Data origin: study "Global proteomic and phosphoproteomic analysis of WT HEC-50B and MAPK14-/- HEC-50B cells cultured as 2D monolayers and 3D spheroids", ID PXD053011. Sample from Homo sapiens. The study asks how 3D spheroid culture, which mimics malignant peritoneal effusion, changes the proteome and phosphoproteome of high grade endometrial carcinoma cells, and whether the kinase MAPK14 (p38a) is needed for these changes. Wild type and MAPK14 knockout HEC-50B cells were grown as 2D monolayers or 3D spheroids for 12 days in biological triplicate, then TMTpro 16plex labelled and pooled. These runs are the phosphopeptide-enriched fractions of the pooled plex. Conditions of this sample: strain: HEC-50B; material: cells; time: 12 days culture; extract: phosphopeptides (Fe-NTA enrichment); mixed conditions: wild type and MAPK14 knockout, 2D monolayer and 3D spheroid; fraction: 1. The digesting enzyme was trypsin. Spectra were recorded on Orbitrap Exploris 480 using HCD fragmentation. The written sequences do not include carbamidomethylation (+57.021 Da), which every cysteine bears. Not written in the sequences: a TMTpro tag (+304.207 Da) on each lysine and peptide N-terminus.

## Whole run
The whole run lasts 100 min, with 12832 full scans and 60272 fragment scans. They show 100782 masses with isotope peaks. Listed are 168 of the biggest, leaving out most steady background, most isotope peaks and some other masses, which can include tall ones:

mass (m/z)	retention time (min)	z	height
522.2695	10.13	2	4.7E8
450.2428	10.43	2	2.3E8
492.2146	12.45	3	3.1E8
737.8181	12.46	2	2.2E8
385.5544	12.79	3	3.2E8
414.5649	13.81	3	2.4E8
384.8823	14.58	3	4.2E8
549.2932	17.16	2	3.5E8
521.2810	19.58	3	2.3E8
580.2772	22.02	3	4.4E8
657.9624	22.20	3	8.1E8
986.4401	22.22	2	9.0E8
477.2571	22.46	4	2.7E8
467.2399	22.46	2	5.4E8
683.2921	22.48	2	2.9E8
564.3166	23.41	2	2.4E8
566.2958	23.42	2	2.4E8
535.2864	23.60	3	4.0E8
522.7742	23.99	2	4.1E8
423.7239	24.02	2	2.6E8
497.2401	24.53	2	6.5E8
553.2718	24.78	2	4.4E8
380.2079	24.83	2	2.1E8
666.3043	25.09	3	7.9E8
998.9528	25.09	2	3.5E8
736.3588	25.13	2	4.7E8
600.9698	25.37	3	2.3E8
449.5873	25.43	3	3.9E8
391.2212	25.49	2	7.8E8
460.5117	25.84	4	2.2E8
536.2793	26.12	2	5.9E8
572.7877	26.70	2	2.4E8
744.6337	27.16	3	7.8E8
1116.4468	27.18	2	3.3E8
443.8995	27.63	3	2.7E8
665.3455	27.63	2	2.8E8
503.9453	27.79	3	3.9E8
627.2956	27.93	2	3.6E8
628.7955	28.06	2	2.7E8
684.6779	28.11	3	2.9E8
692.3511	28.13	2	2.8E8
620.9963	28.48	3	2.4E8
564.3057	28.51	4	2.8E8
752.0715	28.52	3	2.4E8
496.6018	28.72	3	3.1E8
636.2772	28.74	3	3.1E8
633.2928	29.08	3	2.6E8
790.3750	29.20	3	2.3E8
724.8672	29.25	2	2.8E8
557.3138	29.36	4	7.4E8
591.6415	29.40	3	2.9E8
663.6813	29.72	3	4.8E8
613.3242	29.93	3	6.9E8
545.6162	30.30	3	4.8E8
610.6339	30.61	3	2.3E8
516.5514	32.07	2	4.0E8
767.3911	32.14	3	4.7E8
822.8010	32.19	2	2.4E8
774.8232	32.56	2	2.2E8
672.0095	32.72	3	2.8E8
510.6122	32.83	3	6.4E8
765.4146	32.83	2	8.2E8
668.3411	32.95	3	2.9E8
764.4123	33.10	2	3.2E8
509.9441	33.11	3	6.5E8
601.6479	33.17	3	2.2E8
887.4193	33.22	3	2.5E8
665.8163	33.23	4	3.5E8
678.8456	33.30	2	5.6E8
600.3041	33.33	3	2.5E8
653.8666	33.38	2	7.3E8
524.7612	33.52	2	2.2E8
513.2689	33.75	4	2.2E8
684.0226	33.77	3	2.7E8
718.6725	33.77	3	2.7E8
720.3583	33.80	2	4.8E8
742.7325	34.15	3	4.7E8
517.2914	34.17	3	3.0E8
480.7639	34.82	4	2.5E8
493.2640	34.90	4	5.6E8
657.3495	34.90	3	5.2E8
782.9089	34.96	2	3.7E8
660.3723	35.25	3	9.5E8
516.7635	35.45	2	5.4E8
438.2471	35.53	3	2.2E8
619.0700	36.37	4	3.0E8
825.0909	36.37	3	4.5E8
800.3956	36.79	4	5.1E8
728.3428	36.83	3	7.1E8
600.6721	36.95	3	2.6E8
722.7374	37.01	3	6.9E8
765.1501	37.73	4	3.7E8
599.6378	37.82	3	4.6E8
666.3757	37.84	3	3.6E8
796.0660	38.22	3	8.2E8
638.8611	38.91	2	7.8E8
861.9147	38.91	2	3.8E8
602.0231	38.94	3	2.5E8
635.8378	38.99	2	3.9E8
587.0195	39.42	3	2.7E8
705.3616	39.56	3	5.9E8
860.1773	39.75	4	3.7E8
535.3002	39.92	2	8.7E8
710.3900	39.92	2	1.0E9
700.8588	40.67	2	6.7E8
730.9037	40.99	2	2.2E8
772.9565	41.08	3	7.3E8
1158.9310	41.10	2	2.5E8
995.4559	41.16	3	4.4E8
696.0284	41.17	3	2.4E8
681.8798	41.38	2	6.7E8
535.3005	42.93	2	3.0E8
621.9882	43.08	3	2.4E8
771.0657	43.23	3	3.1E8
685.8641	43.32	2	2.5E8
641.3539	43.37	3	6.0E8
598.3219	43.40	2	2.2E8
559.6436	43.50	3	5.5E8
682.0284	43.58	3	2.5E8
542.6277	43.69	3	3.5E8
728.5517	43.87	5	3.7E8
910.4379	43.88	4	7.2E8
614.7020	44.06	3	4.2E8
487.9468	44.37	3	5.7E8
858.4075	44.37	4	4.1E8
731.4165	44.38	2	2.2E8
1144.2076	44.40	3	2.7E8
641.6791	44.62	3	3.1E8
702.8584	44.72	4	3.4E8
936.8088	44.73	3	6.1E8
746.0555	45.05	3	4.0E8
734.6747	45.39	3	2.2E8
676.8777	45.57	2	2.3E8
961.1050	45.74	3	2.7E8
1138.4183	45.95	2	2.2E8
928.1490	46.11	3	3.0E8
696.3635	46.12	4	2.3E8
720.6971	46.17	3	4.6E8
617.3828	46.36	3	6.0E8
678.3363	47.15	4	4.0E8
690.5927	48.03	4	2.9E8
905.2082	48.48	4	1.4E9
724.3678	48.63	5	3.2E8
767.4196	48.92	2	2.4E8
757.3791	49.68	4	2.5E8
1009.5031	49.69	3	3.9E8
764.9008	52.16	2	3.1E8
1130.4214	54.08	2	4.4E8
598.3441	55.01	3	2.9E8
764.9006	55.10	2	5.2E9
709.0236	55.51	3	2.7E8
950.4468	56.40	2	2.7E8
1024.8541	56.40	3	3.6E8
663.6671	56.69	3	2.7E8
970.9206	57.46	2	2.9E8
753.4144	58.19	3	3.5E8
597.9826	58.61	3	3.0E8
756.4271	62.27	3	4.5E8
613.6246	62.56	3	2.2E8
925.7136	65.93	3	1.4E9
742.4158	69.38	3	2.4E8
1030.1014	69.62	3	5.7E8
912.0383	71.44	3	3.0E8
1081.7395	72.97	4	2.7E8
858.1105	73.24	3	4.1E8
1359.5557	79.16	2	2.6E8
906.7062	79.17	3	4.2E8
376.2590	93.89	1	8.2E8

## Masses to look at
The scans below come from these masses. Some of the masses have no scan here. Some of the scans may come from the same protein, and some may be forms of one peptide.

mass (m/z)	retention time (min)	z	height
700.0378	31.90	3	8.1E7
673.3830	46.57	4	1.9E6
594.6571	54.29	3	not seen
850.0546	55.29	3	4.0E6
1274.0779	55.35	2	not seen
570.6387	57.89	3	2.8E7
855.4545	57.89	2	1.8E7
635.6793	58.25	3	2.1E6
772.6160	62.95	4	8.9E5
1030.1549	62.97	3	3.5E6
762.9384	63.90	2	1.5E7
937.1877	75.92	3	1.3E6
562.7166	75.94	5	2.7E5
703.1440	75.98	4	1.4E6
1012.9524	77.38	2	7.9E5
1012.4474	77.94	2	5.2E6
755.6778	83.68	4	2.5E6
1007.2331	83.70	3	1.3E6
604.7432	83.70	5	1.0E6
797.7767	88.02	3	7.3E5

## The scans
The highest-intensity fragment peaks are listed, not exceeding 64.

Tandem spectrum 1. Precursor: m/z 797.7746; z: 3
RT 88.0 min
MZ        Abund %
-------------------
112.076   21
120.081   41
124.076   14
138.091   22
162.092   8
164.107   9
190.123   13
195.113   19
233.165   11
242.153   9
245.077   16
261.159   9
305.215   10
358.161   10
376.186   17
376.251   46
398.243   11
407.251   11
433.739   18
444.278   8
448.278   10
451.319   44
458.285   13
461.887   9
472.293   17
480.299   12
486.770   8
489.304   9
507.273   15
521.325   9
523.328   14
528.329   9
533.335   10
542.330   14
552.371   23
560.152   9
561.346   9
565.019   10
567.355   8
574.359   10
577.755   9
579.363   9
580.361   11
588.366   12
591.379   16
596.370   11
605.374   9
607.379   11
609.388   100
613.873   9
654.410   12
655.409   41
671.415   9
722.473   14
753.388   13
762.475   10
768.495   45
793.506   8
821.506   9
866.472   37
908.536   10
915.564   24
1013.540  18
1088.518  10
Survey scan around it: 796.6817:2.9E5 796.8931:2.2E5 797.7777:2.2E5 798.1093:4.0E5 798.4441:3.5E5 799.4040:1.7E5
Best hit: APS[Phospho]IIFIDELDAIGTK (firm, 99%)
From: 26S proteasome regulatory subunit 6A (PSMC3, P17980)
Fragment matches: 120.081: immonium F; 233.165: internal IF-CO; 245.077: internal DE; 261.159: internal IF; 305.215: whole tag; 358.161: internal IDE; 376.186: internal FID; 376.251: b1; 451.319: y1; 542.330: b3-H3PO4; 552.371: y2; 591.379: y3-H2O; 609.388: y3; 655.409: b4-H3PO4; 722.473: y4; 753.388: b4; 768.495: b5-H3PO4; 793.506: y5; 866.472: b5; 908.536: y6; 915.564: b6-H3PO4; 1013.540: b6

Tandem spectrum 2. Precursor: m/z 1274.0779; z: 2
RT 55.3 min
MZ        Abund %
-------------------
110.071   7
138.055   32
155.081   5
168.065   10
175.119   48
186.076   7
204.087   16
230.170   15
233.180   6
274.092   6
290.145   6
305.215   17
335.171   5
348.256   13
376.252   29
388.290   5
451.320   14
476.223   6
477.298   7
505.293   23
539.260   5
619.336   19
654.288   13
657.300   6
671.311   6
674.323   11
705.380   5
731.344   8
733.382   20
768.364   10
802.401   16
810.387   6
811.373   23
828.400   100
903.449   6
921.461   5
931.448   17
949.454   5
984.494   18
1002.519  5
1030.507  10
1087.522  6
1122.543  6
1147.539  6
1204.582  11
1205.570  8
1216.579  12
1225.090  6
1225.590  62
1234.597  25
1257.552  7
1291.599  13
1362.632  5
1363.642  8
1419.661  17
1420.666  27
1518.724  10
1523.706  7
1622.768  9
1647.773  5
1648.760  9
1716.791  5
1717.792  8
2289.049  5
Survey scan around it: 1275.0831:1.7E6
Best hit: AENNS[Phospho]EVGASGYGVPGPTWDR (firm, 99%)
From: ATP-dependent RNA helicase A (DHX9, Q08211)
Fragment matches: 155.081: internal PG; 175.119: y1; 290.145: y2; 305.215: whole tag; 348.256: a1; 376.252: b1; 476.223: y3; 477.298: a2; 505.293: b2; 539.260: internal PGPTW; 619.336: b3; 654.288: internal PGPTWD; 657.300: y5-NH3; 674.323: y5; 705.380: a4; 731.344: y6; 733.382: b4; 802.401: b5-H3PO4; 810.387: y7-H2O; 811.373: y7-NH3; 828.400: y7; 931.448: b6-H3PO4; 984.494: y9; 1030.507: b7-H3PO4; 1087.522: b8-H3PO4; 1147.539: y10; 1204.582: y11; 1225.090: prec-H3PO4²⁺; 1291.599: y12; 1362.632: y13; 1363.642: y13+i; 1419.661: y14; 1420.666: y14+i; 1518.724: y15; 1647.773: y16; 1716.791: y17-H3PO4; 1717.792: y17-H3PO4+i

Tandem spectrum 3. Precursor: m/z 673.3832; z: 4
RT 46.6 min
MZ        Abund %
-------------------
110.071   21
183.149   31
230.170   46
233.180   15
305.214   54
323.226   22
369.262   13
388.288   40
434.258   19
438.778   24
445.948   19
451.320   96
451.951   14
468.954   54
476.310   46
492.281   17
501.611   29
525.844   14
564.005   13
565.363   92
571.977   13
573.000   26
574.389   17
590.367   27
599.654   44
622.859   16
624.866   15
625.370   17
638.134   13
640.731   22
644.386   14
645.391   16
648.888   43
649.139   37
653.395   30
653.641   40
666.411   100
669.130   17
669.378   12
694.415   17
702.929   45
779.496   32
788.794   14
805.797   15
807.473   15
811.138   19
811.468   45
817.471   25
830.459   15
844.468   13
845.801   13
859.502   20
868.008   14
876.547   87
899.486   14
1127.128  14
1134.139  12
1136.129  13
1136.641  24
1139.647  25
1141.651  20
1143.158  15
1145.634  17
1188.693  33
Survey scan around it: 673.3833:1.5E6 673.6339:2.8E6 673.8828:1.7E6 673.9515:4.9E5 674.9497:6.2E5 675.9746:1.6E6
Best hit: KVDVERS[Phospho]PGGTPLTNK (firm, 98%)
From: Proline-rich protein 11 (PRR11, Q96HE9)
Fragment matches: 305.214: whole tag; 369.262: b1²⁺; 438.778: y5²⁺; 445.948: b6³⁺; 451.320: y1; 476.310: b3²⁺; 501.611: b7³⁺; 525.844: b4²⁺; 565.363: y2; 571.977: b10³⁺; 590.367: b5²⁺; 648.888: prec-H3PO4⁴⁺; 649.139: prec-H3PO4⁴⁺+i; 666.411: y3; 669.130: prec-NH3⁴⁺; 669.378: prec-NH3⁴⁺+i; 702.929: b7-H3PO4²⁺; 779.496: y4; 876.547: y5; 1188.693: y9

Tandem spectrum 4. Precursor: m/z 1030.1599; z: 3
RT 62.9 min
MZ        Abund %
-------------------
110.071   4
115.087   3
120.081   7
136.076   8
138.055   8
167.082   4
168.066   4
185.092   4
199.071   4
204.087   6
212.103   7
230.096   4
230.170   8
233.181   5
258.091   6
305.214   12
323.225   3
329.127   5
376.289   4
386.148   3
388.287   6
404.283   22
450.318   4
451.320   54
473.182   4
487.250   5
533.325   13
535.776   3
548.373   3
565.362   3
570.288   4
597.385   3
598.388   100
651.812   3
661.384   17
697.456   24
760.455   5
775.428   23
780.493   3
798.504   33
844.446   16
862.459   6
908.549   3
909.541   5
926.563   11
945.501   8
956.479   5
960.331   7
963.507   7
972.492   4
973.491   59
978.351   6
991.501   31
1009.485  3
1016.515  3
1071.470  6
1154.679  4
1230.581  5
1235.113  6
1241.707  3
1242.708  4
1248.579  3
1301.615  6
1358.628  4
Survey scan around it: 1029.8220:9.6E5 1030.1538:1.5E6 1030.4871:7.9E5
Best hit: VEQNS[Phospho]EPCAGSSSESDLQTVFK with an M+1 precursor (good, 90%)
From: Putative E3 ubiquitin-protein ligase UBR7 (UBR7, Q8N806)
Fragment matches: 120.081: immonium F; 230.096: internal PC-CO; 258.091: internal PC; 305.214: whole tag; 329.127: internal PCA; 376.289: a1; 386.148: internal PCAG; 404.283: b1; 451.320: y1; 473.182: internal PCAGS; 533.325: b2; 598.388: y2; 661.384: b3; 697.456: y3; 775.428: b4; 780.493: y4-H2O; 798.504: y4; 844.446: b5-H3PO4; 908.549: y5-H2O; 909.541: y5-NH3; 926.563: y5; 973.491: b6-H3PO4; 1071.470: b6; 1154.679: y7; 1230.581: b8-H3PO4; 1241.707: y8; 1242.708: y8+i; 1301.615: b9-H3PO4; 1358.628: b10-H3PO4

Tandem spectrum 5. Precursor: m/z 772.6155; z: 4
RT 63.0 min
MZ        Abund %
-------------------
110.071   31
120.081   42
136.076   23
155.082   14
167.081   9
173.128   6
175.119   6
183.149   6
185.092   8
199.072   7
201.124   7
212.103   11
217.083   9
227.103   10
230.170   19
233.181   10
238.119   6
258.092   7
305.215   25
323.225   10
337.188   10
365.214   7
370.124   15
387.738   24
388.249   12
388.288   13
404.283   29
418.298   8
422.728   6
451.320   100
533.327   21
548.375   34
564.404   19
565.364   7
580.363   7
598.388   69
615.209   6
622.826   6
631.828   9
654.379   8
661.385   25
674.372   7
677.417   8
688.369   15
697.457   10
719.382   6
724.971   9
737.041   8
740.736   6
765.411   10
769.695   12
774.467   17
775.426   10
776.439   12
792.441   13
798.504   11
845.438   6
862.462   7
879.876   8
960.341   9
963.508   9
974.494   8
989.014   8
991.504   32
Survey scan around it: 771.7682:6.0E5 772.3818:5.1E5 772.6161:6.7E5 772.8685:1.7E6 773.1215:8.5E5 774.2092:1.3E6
Best hit: VEQNSEPCAGS[Phospho]SSESDLQTVFK (speculative, 25%) / VEQNSEPCAGSS[Phospho]SESDLQTVFK (speculative, 20%) / VEQNSEPCAGSSS[Phospho]ESDLQTVFK (speculative, 20%) / VEQNSEPCAGSSSES[Phospho]DLQTVFK (speculative, 20%)
From: Putative E3 ubiquitin-protein ligase UBR7 (UBR7, Q8N806)
Fragment matches, assuming the first: 120.081: immonium F; 305.215: whole tag; 404.283: b1; 451.320: y1; 533.327: b2; 598.388: y2; 661.385: b3; 697.457: y3; 775.426: b4; 798.504: y4; 845.438: b5-NH3; 862.462: b5; 963.508: a6; 991.504: b6

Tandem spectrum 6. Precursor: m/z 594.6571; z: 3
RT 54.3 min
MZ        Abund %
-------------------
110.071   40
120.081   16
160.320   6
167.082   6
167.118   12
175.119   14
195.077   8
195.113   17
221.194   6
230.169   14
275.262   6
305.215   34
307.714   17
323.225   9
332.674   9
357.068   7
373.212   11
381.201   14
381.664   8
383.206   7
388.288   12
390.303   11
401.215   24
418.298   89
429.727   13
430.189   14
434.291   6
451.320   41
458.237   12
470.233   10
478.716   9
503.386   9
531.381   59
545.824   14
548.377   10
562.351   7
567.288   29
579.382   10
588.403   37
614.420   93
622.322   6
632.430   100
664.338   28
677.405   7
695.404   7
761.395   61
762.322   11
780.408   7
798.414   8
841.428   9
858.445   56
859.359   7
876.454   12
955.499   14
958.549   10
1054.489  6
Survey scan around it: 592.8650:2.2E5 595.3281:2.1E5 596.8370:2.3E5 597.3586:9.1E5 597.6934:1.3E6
Best hit: LITPPPPPPS[Phospho]PER (firm, 99%)
From: Proline-rich protein 11 (PRR11, Q96HE9)
Fragment matches: 167.118: internal PP-CO; 175.119: y1; 195.113: internal PP; 305.215: whole tag; 332.674: y6-H3PO4²⁺; 381.201: y7-H3PO4²⁺; 381.664: y6²⁺; 383.206: y3-H2O; 390.303: a1; 401.215: y3; 418.298: b1; 429.727: y8-H3PO4²⁺; 430.189: y7²⁺; 470.233: y4-H3PO4; 478.716: y8²⁺; 503.386: a2; 531.381: b2; 567.288: y5-H3PO4; 614.420: b3-H2O; 632.430: b3; 664.338: y6-H3PO4; 761.395: y7-H3PO4; 762.322: y6; 858.445: y8-H3PO4; 955.499: y9-H3PO4

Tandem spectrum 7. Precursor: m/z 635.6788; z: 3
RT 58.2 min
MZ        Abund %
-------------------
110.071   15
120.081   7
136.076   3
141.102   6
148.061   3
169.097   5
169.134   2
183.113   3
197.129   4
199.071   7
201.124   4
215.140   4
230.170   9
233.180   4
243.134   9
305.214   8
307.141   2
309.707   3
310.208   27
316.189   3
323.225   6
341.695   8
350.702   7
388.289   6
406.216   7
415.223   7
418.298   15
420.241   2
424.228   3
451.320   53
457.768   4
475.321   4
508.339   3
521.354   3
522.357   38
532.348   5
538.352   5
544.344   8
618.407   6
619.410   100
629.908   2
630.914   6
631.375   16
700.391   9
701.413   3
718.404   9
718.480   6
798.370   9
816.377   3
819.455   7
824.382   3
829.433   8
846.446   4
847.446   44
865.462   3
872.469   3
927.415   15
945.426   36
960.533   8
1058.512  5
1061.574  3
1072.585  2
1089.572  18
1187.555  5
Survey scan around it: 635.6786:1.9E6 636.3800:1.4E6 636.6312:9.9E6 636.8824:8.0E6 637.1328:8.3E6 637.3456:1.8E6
Best hit: LGS[Phospho]SSEIEVPAK (good, 90%) / LGSS[Phospho]SEIEVPAK (speculative, 10%)
From: MICOS complex subunit MIC27 (APOOL, Q6UXV4)
Fragment matches, assuming the first: 141.102: internal PA-CO; 169.097: internal PA; 169.134: internal VP-CO; 197.129: internal VP; 215.140: internal EI-CO; 243.134: internal EI; 305.214: whole tag; 310.208: y3²⁺; 418.298: b1; 451.320: y1; 475.321: b2; 522.357: y2; 544.344: b3-H3PO4; 619.410: y3; 631.375: b4-H3PO4; 718.404: b5-H3PO4; 718.480: y4; 798.370: b5-H2O; 816.377: b5; 847.446: b6-H3PO4; 927.415: b6-H2O; 945.426: b6; 960.533: b7-H3PO4; 1058.512: b7; 1089.572: b8-H3PO4; 1187.555: b8

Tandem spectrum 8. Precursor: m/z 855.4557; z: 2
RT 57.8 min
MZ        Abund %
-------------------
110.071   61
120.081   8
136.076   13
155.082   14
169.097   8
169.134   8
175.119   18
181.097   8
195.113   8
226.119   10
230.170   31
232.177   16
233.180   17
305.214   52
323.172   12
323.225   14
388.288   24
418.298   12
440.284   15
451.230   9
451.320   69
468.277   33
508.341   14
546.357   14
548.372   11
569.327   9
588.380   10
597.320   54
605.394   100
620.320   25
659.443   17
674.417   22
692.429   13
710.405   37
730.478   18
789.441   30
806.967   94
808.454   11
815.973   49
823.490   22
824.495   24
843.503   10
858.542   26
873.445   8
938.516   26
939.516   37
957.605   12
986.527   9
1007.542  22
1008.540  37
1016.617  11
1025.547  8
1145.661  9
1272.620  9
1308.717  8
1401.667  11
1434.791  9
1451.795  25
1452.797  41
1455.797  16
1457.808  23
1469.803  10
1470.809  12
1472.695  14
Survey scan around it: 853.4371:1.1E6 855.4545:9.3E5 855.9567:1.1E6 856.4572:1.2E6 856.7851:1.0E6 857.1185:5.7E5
Best hit: YELLDS[Phospho]PGK (firm, 99%)
From: Bifunctional phosphoribosylaminoimidazole carboxylase/phosphoribosylaminoimidazole succinocarboxamide synthetase (PAICS, P22234)
Fragment matches: 136.076: immonium Y; 305.214: whole tag; 440.284: a1; 451.320: y1; 468.277: b1; 508.341: y2; 569.327: a2; 597.320: b2; 605.394: y3; 674.417: y4-H3PO4; 710.405: b3; 789.441: y5-H3PO4; 823.490: b4; 938.516: b5; 1007.542: b6-H3PO4

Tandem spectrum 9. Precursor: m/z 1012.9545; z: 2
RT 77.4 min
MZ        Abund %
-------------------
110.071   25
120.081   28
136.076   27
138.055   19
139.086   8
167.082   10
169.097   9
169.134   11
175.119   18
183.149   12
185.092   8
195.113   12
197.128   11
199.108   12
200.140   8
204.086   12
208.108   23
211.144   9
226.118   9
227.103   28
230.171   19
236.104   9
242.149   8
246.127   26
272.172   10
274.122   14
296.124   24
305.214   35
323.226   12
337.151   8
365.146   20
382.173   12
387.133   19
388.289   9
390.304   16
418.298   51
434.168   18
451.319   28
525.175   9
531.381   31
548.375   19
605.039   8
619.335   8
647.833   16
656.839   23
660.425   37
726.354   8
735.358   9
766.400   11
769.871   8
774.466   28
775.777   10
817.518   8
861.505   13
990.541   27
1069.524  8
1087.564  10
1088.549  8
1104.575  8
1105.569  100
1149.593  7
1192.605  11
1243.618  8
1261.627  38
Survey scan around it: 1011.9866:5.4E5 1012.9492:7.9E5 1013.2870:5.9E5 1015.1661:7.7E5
Best hit: ILENSEDSS[Phospho]PECLF with an M+1 precursor (good, 85%) / other (speculative, 15%)
From: Lymphoid-specific helicase (HELLS, Q9NRZ9)
Fragment matches: 120.081: immonium F; 305.214: whole tag; 387.133: internal PEC; 390.304: a1; 418.298: b1; 531.381: b2; 660.425: b3; 774.466: b4; 861.505: b5; 990.541: b6; 1087.564: b7-H2O; 1088.549: b7-NH3; 1105.569: b7; 1192.605: b8; 1261.627: b9-H3PO4

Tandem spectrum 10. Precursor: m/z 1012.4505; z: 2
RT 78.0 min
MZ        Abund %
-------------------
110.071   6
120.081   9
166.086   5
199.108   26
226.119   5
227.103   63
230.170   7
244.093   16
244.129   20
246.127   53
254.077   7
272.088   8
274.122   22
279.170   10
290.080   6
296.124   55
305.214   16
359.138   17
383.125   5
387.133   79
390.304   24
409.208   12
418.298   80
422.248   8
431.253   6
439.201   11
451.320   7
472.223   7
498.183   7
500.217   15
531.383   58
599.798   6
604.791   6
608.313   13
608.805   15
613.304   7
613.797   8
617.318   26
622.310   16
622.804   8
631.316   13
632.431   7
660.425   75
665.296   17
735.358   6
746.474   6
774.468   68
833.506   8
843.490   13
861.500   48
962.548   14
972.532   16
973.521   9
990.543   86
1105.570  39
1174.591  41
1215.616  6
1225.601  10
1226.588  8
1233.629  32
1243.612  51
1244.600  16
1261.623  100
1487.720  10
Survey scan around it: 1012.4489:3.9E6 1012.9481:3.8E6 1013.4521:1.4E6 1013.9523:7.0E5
Best hit: ILENSEDSS[Phospho]PECLF (tentative, 50%) / ILENSEDS[Phospho]SPECLF (tentative, 50%)
From: Lymphoid-specific helicase (HELLS, Q9NRZ9)
Fragment matches, assuming the first: 120.081: immonium F; 166.086: y1; 199.108: internal PE-CO; 227.103: internal PE; 244.093: internal EN; 246.127: internal CL-CO; 274.122: internal CL; 279.170: y2; 290.080: internal EC; 305.214: whole tag; 387.133: internal PEC; 390.304: a1; 418.298: b1; 439.201: y3; 500.217: internal PECL; 531.383: b2; 632.431: a3; 660.425: b3; 665.296: y5; 746.474: a4; 774.468: b4; 833.506: a5; 843.490: b5-H2O; 861.500: b5; 962.548: a6; 972.532: b6-H2O; 973.521: b6-NH3; 990.543: b6; 1105.570: b7; 1174.591: b8-H2O; 1261.623: b9-H3PO4; 1487.720: b11-H3PO4

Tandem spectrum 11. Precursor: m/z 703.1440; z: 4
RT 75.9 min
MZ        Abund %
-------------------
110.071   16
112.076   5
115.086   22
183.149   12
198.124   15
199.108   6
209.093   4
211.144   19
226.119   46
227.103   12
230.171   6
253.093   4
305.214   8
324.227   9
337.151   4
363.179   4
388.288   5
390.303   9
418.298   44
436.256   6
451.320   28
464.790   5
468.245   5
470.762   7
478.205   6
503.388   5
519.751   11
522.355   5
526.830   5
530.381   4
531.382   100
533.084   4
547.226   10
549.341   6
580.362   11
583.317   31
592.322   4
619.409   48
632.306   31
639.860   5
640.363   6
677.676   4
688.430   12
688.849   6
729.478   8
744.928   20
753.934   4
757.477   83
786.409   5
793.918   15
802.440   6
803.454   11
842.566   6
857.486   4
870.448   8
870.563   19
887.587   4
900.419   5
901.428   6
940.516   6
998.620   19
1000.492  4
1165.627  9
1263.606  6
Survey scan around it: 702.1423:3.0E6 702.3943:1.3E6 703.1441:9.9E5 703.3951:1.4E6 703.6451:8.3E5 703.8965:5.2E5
Best hit: LLPELQPQPLLPQHDS[Phospho]PAK (firm, 99%)
From: Pantothenate kinase 1 (PANK1, Q8TE04)
Fragment matches: 110.071: immonium H; 183.149: internal LP-CO; 198.124: internal QP-CO; 199.108: internal PE-CO; 209.093: internal PE-H2O; 211.144: internal LP; 226.119: internal QP; 227.103: internal PE; 253.093: internal HD; 305.214: whole tag; 324.227: internal PLL; 363.179: internal PQH; 390.303: a1; 418.298: b1; 436.256: internal PQPL; 451.320: y1; 468.245: internal PELQ; 470.762: y6-H3PO4²⁺; 478.205: internal PQHD; 503.388: a2; 519.751: y6²⁺; 522.355: y2; 531.382: b2; 549.341: internal PQPLL; 583.317: y8-H3PO4²⁺; 619.409: y3; 632.306: y8²⁺; 639.860: y9-H3PO4²⁺; 640.363: y9-H3PO4²⁺+i; 688.430: y4-H3PO4; 688.849: y9²⁺; 729.478: a4; 744.928: y11-H3PO4²⁺; 757.477: b4; 786.409: y4; 793.918: y11²⁺; 803.454: y5-H3PO4; 842.566: a5; 857.486: y13-H3PO4²⁺; 870.563: b5; 901.428: y5; 940.516: y6-H3PO4; 998.620: b6; 1165.627: y8-H3PO4; 1263.606: y8

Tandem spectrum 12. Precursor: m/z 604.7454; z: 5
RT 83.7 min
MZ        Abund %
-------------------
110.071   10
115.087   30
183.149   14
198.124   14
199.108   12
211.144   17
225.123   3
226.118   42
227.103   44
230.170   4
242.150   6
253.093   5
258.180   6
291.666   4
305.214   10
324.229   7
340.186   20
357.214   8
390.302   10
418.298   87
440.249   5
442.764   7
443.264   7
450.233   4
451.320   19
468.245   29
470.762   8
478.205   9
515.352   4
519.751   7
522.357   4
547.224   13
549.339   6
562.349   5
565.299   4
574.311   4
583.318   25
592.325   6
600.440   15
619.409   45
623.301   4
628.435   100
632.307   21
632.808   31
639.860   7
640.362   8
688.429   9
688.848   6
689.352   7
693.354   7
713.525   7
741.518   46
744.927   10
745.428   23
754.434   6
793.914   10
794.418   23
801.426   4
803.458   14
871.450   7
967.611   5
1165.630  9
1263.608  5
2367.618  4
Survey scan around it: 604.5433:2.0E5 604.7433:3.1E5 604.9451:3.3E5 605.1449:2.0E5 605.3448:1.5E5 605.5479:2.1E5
Against scan 11, this peptide measures about 210.14 Da heavier. Shared peaks include scan 11's y1, y2, y3, y6²⁺, y8, y8²⁺, y9²⁺ and y11²⁺. Moved by the same mass: that scan's b2 to 741.518 (b4 here), b4 to 967.611 (b6 here).
Best hit: LPLLPELQPQPLLPQHDS[Phospho]PAK (firm, 99%)
From: Pantothenate kinase 1 (PANK1, Q8TE04)
Fragment matches: 110.071: immonium H; 183.149: internal PL-CO; 198.124: internal QP-CO; 199.108: internal PE-CO; 211.144: internal PL; 226.118: internal QP; 227.103: internal PE; 242.150: internal LQ; 253.093: internal HD; 305.214: whole tag; 324.229: internal PLL; 340.186: internal LPE; 390.302: a1; 418.298: b1; 451.320: y1; 468.245: internal PELQ; 470.762: y6-H3PO4²⁺; 478.205: internal PQHD; 515.352: b2; 519.751: y6²⁺; 522.357: y2; 549.339: internal PQPLL; 565.299: internal PELQP; 583.318: y8-H3PO4²⁺; 600.440: a3; 619.409: y3; 623.301: y8-H2O²⁺; 628.435: b3; 632.307: y8²⁺; 632.808: y8²⁺+i; 639.860: y9-H3PO4²⁺; 640.362: y9-H3PO4²⁺+i; 688.429: y4-H3PO4; 688.848: y9²⁺; 689.352: y9²⁺+i; 693.354: internal PELQPQ; 713.525: a4; 741.518: b4; 744.927: y11-H3PO4²⁺; 793.914: y11²⁺; 803.458: y5-H3PO4; 967.611: b6; 1165.630: y8-H3PO4; 1263.608: y8

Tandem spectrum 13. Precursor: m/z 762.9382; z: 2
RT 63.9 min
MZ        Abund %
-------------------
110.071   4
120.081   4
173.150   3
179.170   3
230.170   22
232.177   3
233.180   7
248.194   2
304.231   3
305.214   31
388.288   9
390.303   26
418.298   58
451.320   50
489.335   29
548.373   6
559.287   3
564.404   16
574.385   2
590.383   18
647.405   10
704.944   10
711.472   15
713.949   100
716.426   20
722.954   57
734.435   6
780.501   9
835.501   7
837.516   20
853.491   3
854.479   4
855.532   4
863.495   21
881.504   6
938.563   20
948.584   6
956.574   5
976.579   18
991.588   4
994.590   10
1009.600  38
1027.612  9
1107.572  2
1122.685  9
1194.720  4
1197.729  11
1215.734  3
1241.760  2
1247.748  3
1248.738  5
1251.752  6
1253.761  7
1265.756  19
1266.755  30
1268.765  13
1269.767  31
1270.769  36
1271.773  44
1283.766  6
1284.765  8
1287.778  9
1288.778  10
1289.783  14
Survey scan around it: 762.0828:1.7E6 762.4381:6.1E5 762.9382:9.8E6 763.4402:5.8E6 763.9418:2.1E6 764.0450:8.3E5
Best hit: IATGS[Phospho]FLK (firm, 99%)
From: Bifunctional phosphoribosylaminoimidazole carboxylase/phosphoribosylaminoimidazole succinocarboxamide synthetase (PAICS, P22234)
Fragment matches: 120.081: immonium F; 305.214: whole tag; 390.303: a1; 418.298: b1; 451.320: y1; 489.335: b2; 564.404: y2; 590.383: b3; 647.405: b4; 711.472: y3; 713.949: prec-H3PO4²⁺; 716.426: b5-H3PO4; 780.501: y4-H3PO4; 837.516: y5-H3PO4; 863.495: b6-H3PO4; 938.563: y6-H3PO4; 976.579: b7-H3PO4; 1009.600: y7-H3PO4; 1107.572: y7

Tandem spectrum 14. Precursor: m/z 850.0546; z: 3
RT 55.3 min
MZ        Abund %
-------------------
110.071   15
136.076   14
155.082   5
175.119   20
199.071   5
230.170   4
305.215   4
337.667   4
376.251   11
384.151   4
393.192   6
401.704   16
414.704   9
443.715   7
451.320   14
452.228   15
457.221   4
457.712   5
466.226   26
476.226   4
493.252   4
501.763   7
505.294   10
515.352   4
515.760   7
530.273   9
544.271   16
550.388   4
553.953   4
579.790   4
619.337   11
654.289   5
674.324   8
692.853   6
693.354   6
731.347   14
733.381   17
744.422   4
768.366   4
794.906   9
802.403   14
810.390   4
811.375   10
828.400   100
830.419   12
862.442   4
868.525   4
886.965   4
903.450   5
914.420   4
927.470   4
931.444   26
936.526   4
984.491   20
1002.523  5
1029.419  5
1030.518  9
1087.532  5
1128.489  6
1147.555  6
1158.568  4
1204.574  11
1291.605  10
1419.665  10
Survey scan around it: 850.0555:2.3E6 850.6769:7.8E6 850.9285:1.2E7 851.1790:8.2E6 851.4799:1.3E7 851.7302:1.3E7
Best hit: AENNS[Phospho]EVGASGYGVPGPTWDR with an M+1 precursor (firm, 99%)
From: ATP-dependent RNA helicase A (DHX9, Q08211)
Fragment matches: 136.076: immonium Y; 155.082: internal PG; 175.119: y1; 305.215: whole tag; 337.667: y5²⁺; 376.251: b1; 414.704: y7²⁺; 476.226: y3; 505.294: b2; 619.337: b3; 654.289: internal PGPTWD; 674.324: y5; 731.347: y6; 733.381: b4; 802.403: b5-H3PO4; 810.390: y7-H2O; 811.375: y7-NH3; 828.400: y7; 927.470: y8; 931.444: b6-H3PO4; 984.491: y9; 1029.419: b6; 1030.518: b7-H3PO4; 1087.532: b8-H3PO4; 1128.489: b7; 1147.555: y10; 1158.568: b9-H3PO4; 1204.574: y11; 1291.605: y12; 1419.665: y14

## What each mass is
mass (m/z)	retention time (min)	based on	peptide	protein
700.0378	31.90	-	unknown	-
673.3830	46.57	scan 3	KVDVERS[Phospho]PGGTPLTNK	PRR11
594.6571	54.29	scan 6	LITPPPPPPS[Phospho]PER	PRR11
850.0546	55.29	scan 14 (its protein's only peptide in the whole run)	AENNS[Phospho]EVGASGYGVPGPTWDR with an M+1 precursor	DHX9 (rests on one peptide)
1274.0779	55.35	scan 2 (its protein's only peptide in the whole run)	AENNS[Phospho]EVGASGYGVPGPTWDR	DHX9 (rests on one peptide)
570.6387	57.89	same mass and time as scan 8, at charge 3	YELLDS[Phospho]PGK	PAICS
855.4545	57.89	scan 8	YELLDS[Phospho]PGK	PAICS
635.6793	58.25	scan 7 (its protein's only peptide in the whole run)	LGS[Phospho]SSEIEVPAK (site uncertain)	APOOL (rests on one peptide)
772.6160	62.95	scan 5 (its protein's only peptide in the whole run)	VEQNSEPCAGS[Phospho]SSESDLQTVFK (site uncertain)	UBR7 (rests on one peptide)
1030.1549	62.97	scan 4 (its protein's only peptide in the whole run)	VEQNS[Phospho]EPCAGSSSESDLQTVFK with an M+1 precursor	UBR7 (rests on one peptide)
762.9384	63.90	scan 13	IATGS[Phospho]FLK	PAICS
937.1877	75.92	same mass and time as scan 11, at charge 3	LLPELQPQPLLPQHDS[Phospho]PAK	PANK1
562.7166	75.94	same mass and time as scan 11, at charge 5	LLPELQPQPLLPQHDS[Phospho]PAK	PANK1
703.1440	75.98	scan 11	LLPELQPQPLLPQHDS[Phospho]PAK	PANK1
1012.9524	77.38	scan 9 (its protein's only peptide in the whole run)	ILENSEDSS[Phospho]PECLF with an M+1 precursor	HELLS (rests on one peptide)
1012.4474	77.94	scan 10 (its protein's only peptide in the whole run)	ILENSEDSS[Phospho]PECLF (site uncertain)	HELLS (rests on one peptide)
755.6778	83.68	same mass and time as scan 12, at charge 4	LPLLPELQPQPLLPQHDS[Phospho]PAK	PANK1
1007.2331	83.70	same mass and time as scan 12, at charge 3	LPLLPELQPQPLLPQHDS[Phospho]PAK	PANK1
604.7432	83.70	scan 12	LPLLPELQPQPLLPQHDS[Phospho]PAK	PANK1
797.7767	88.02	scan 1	APS[Phospho]IIFIDELDAIGTK	PSMC3

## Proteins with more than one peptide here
- Scans 3 and 6: 2 peptides of Proline-rich protein 11 (PRR11, Q96HE9). These scans cover residues 31-43 and 301-316 of its 360 residues.
- Scans 8 and 13: 2 peptides of Bifunctional phosphoribosylaminoimidazole carboxylase/phosphoribosylaminoimidazole succinocarboxamide synthetase (PAICS, P22234). These scans cover residues 22-30 and 103-110 of its 425 residues.
- Scans 11 and 12: 2 peptides of Pantothenate kinase 1 (PANK1, Q8TE04). These scans cover residues 198-218 of its 598 residues.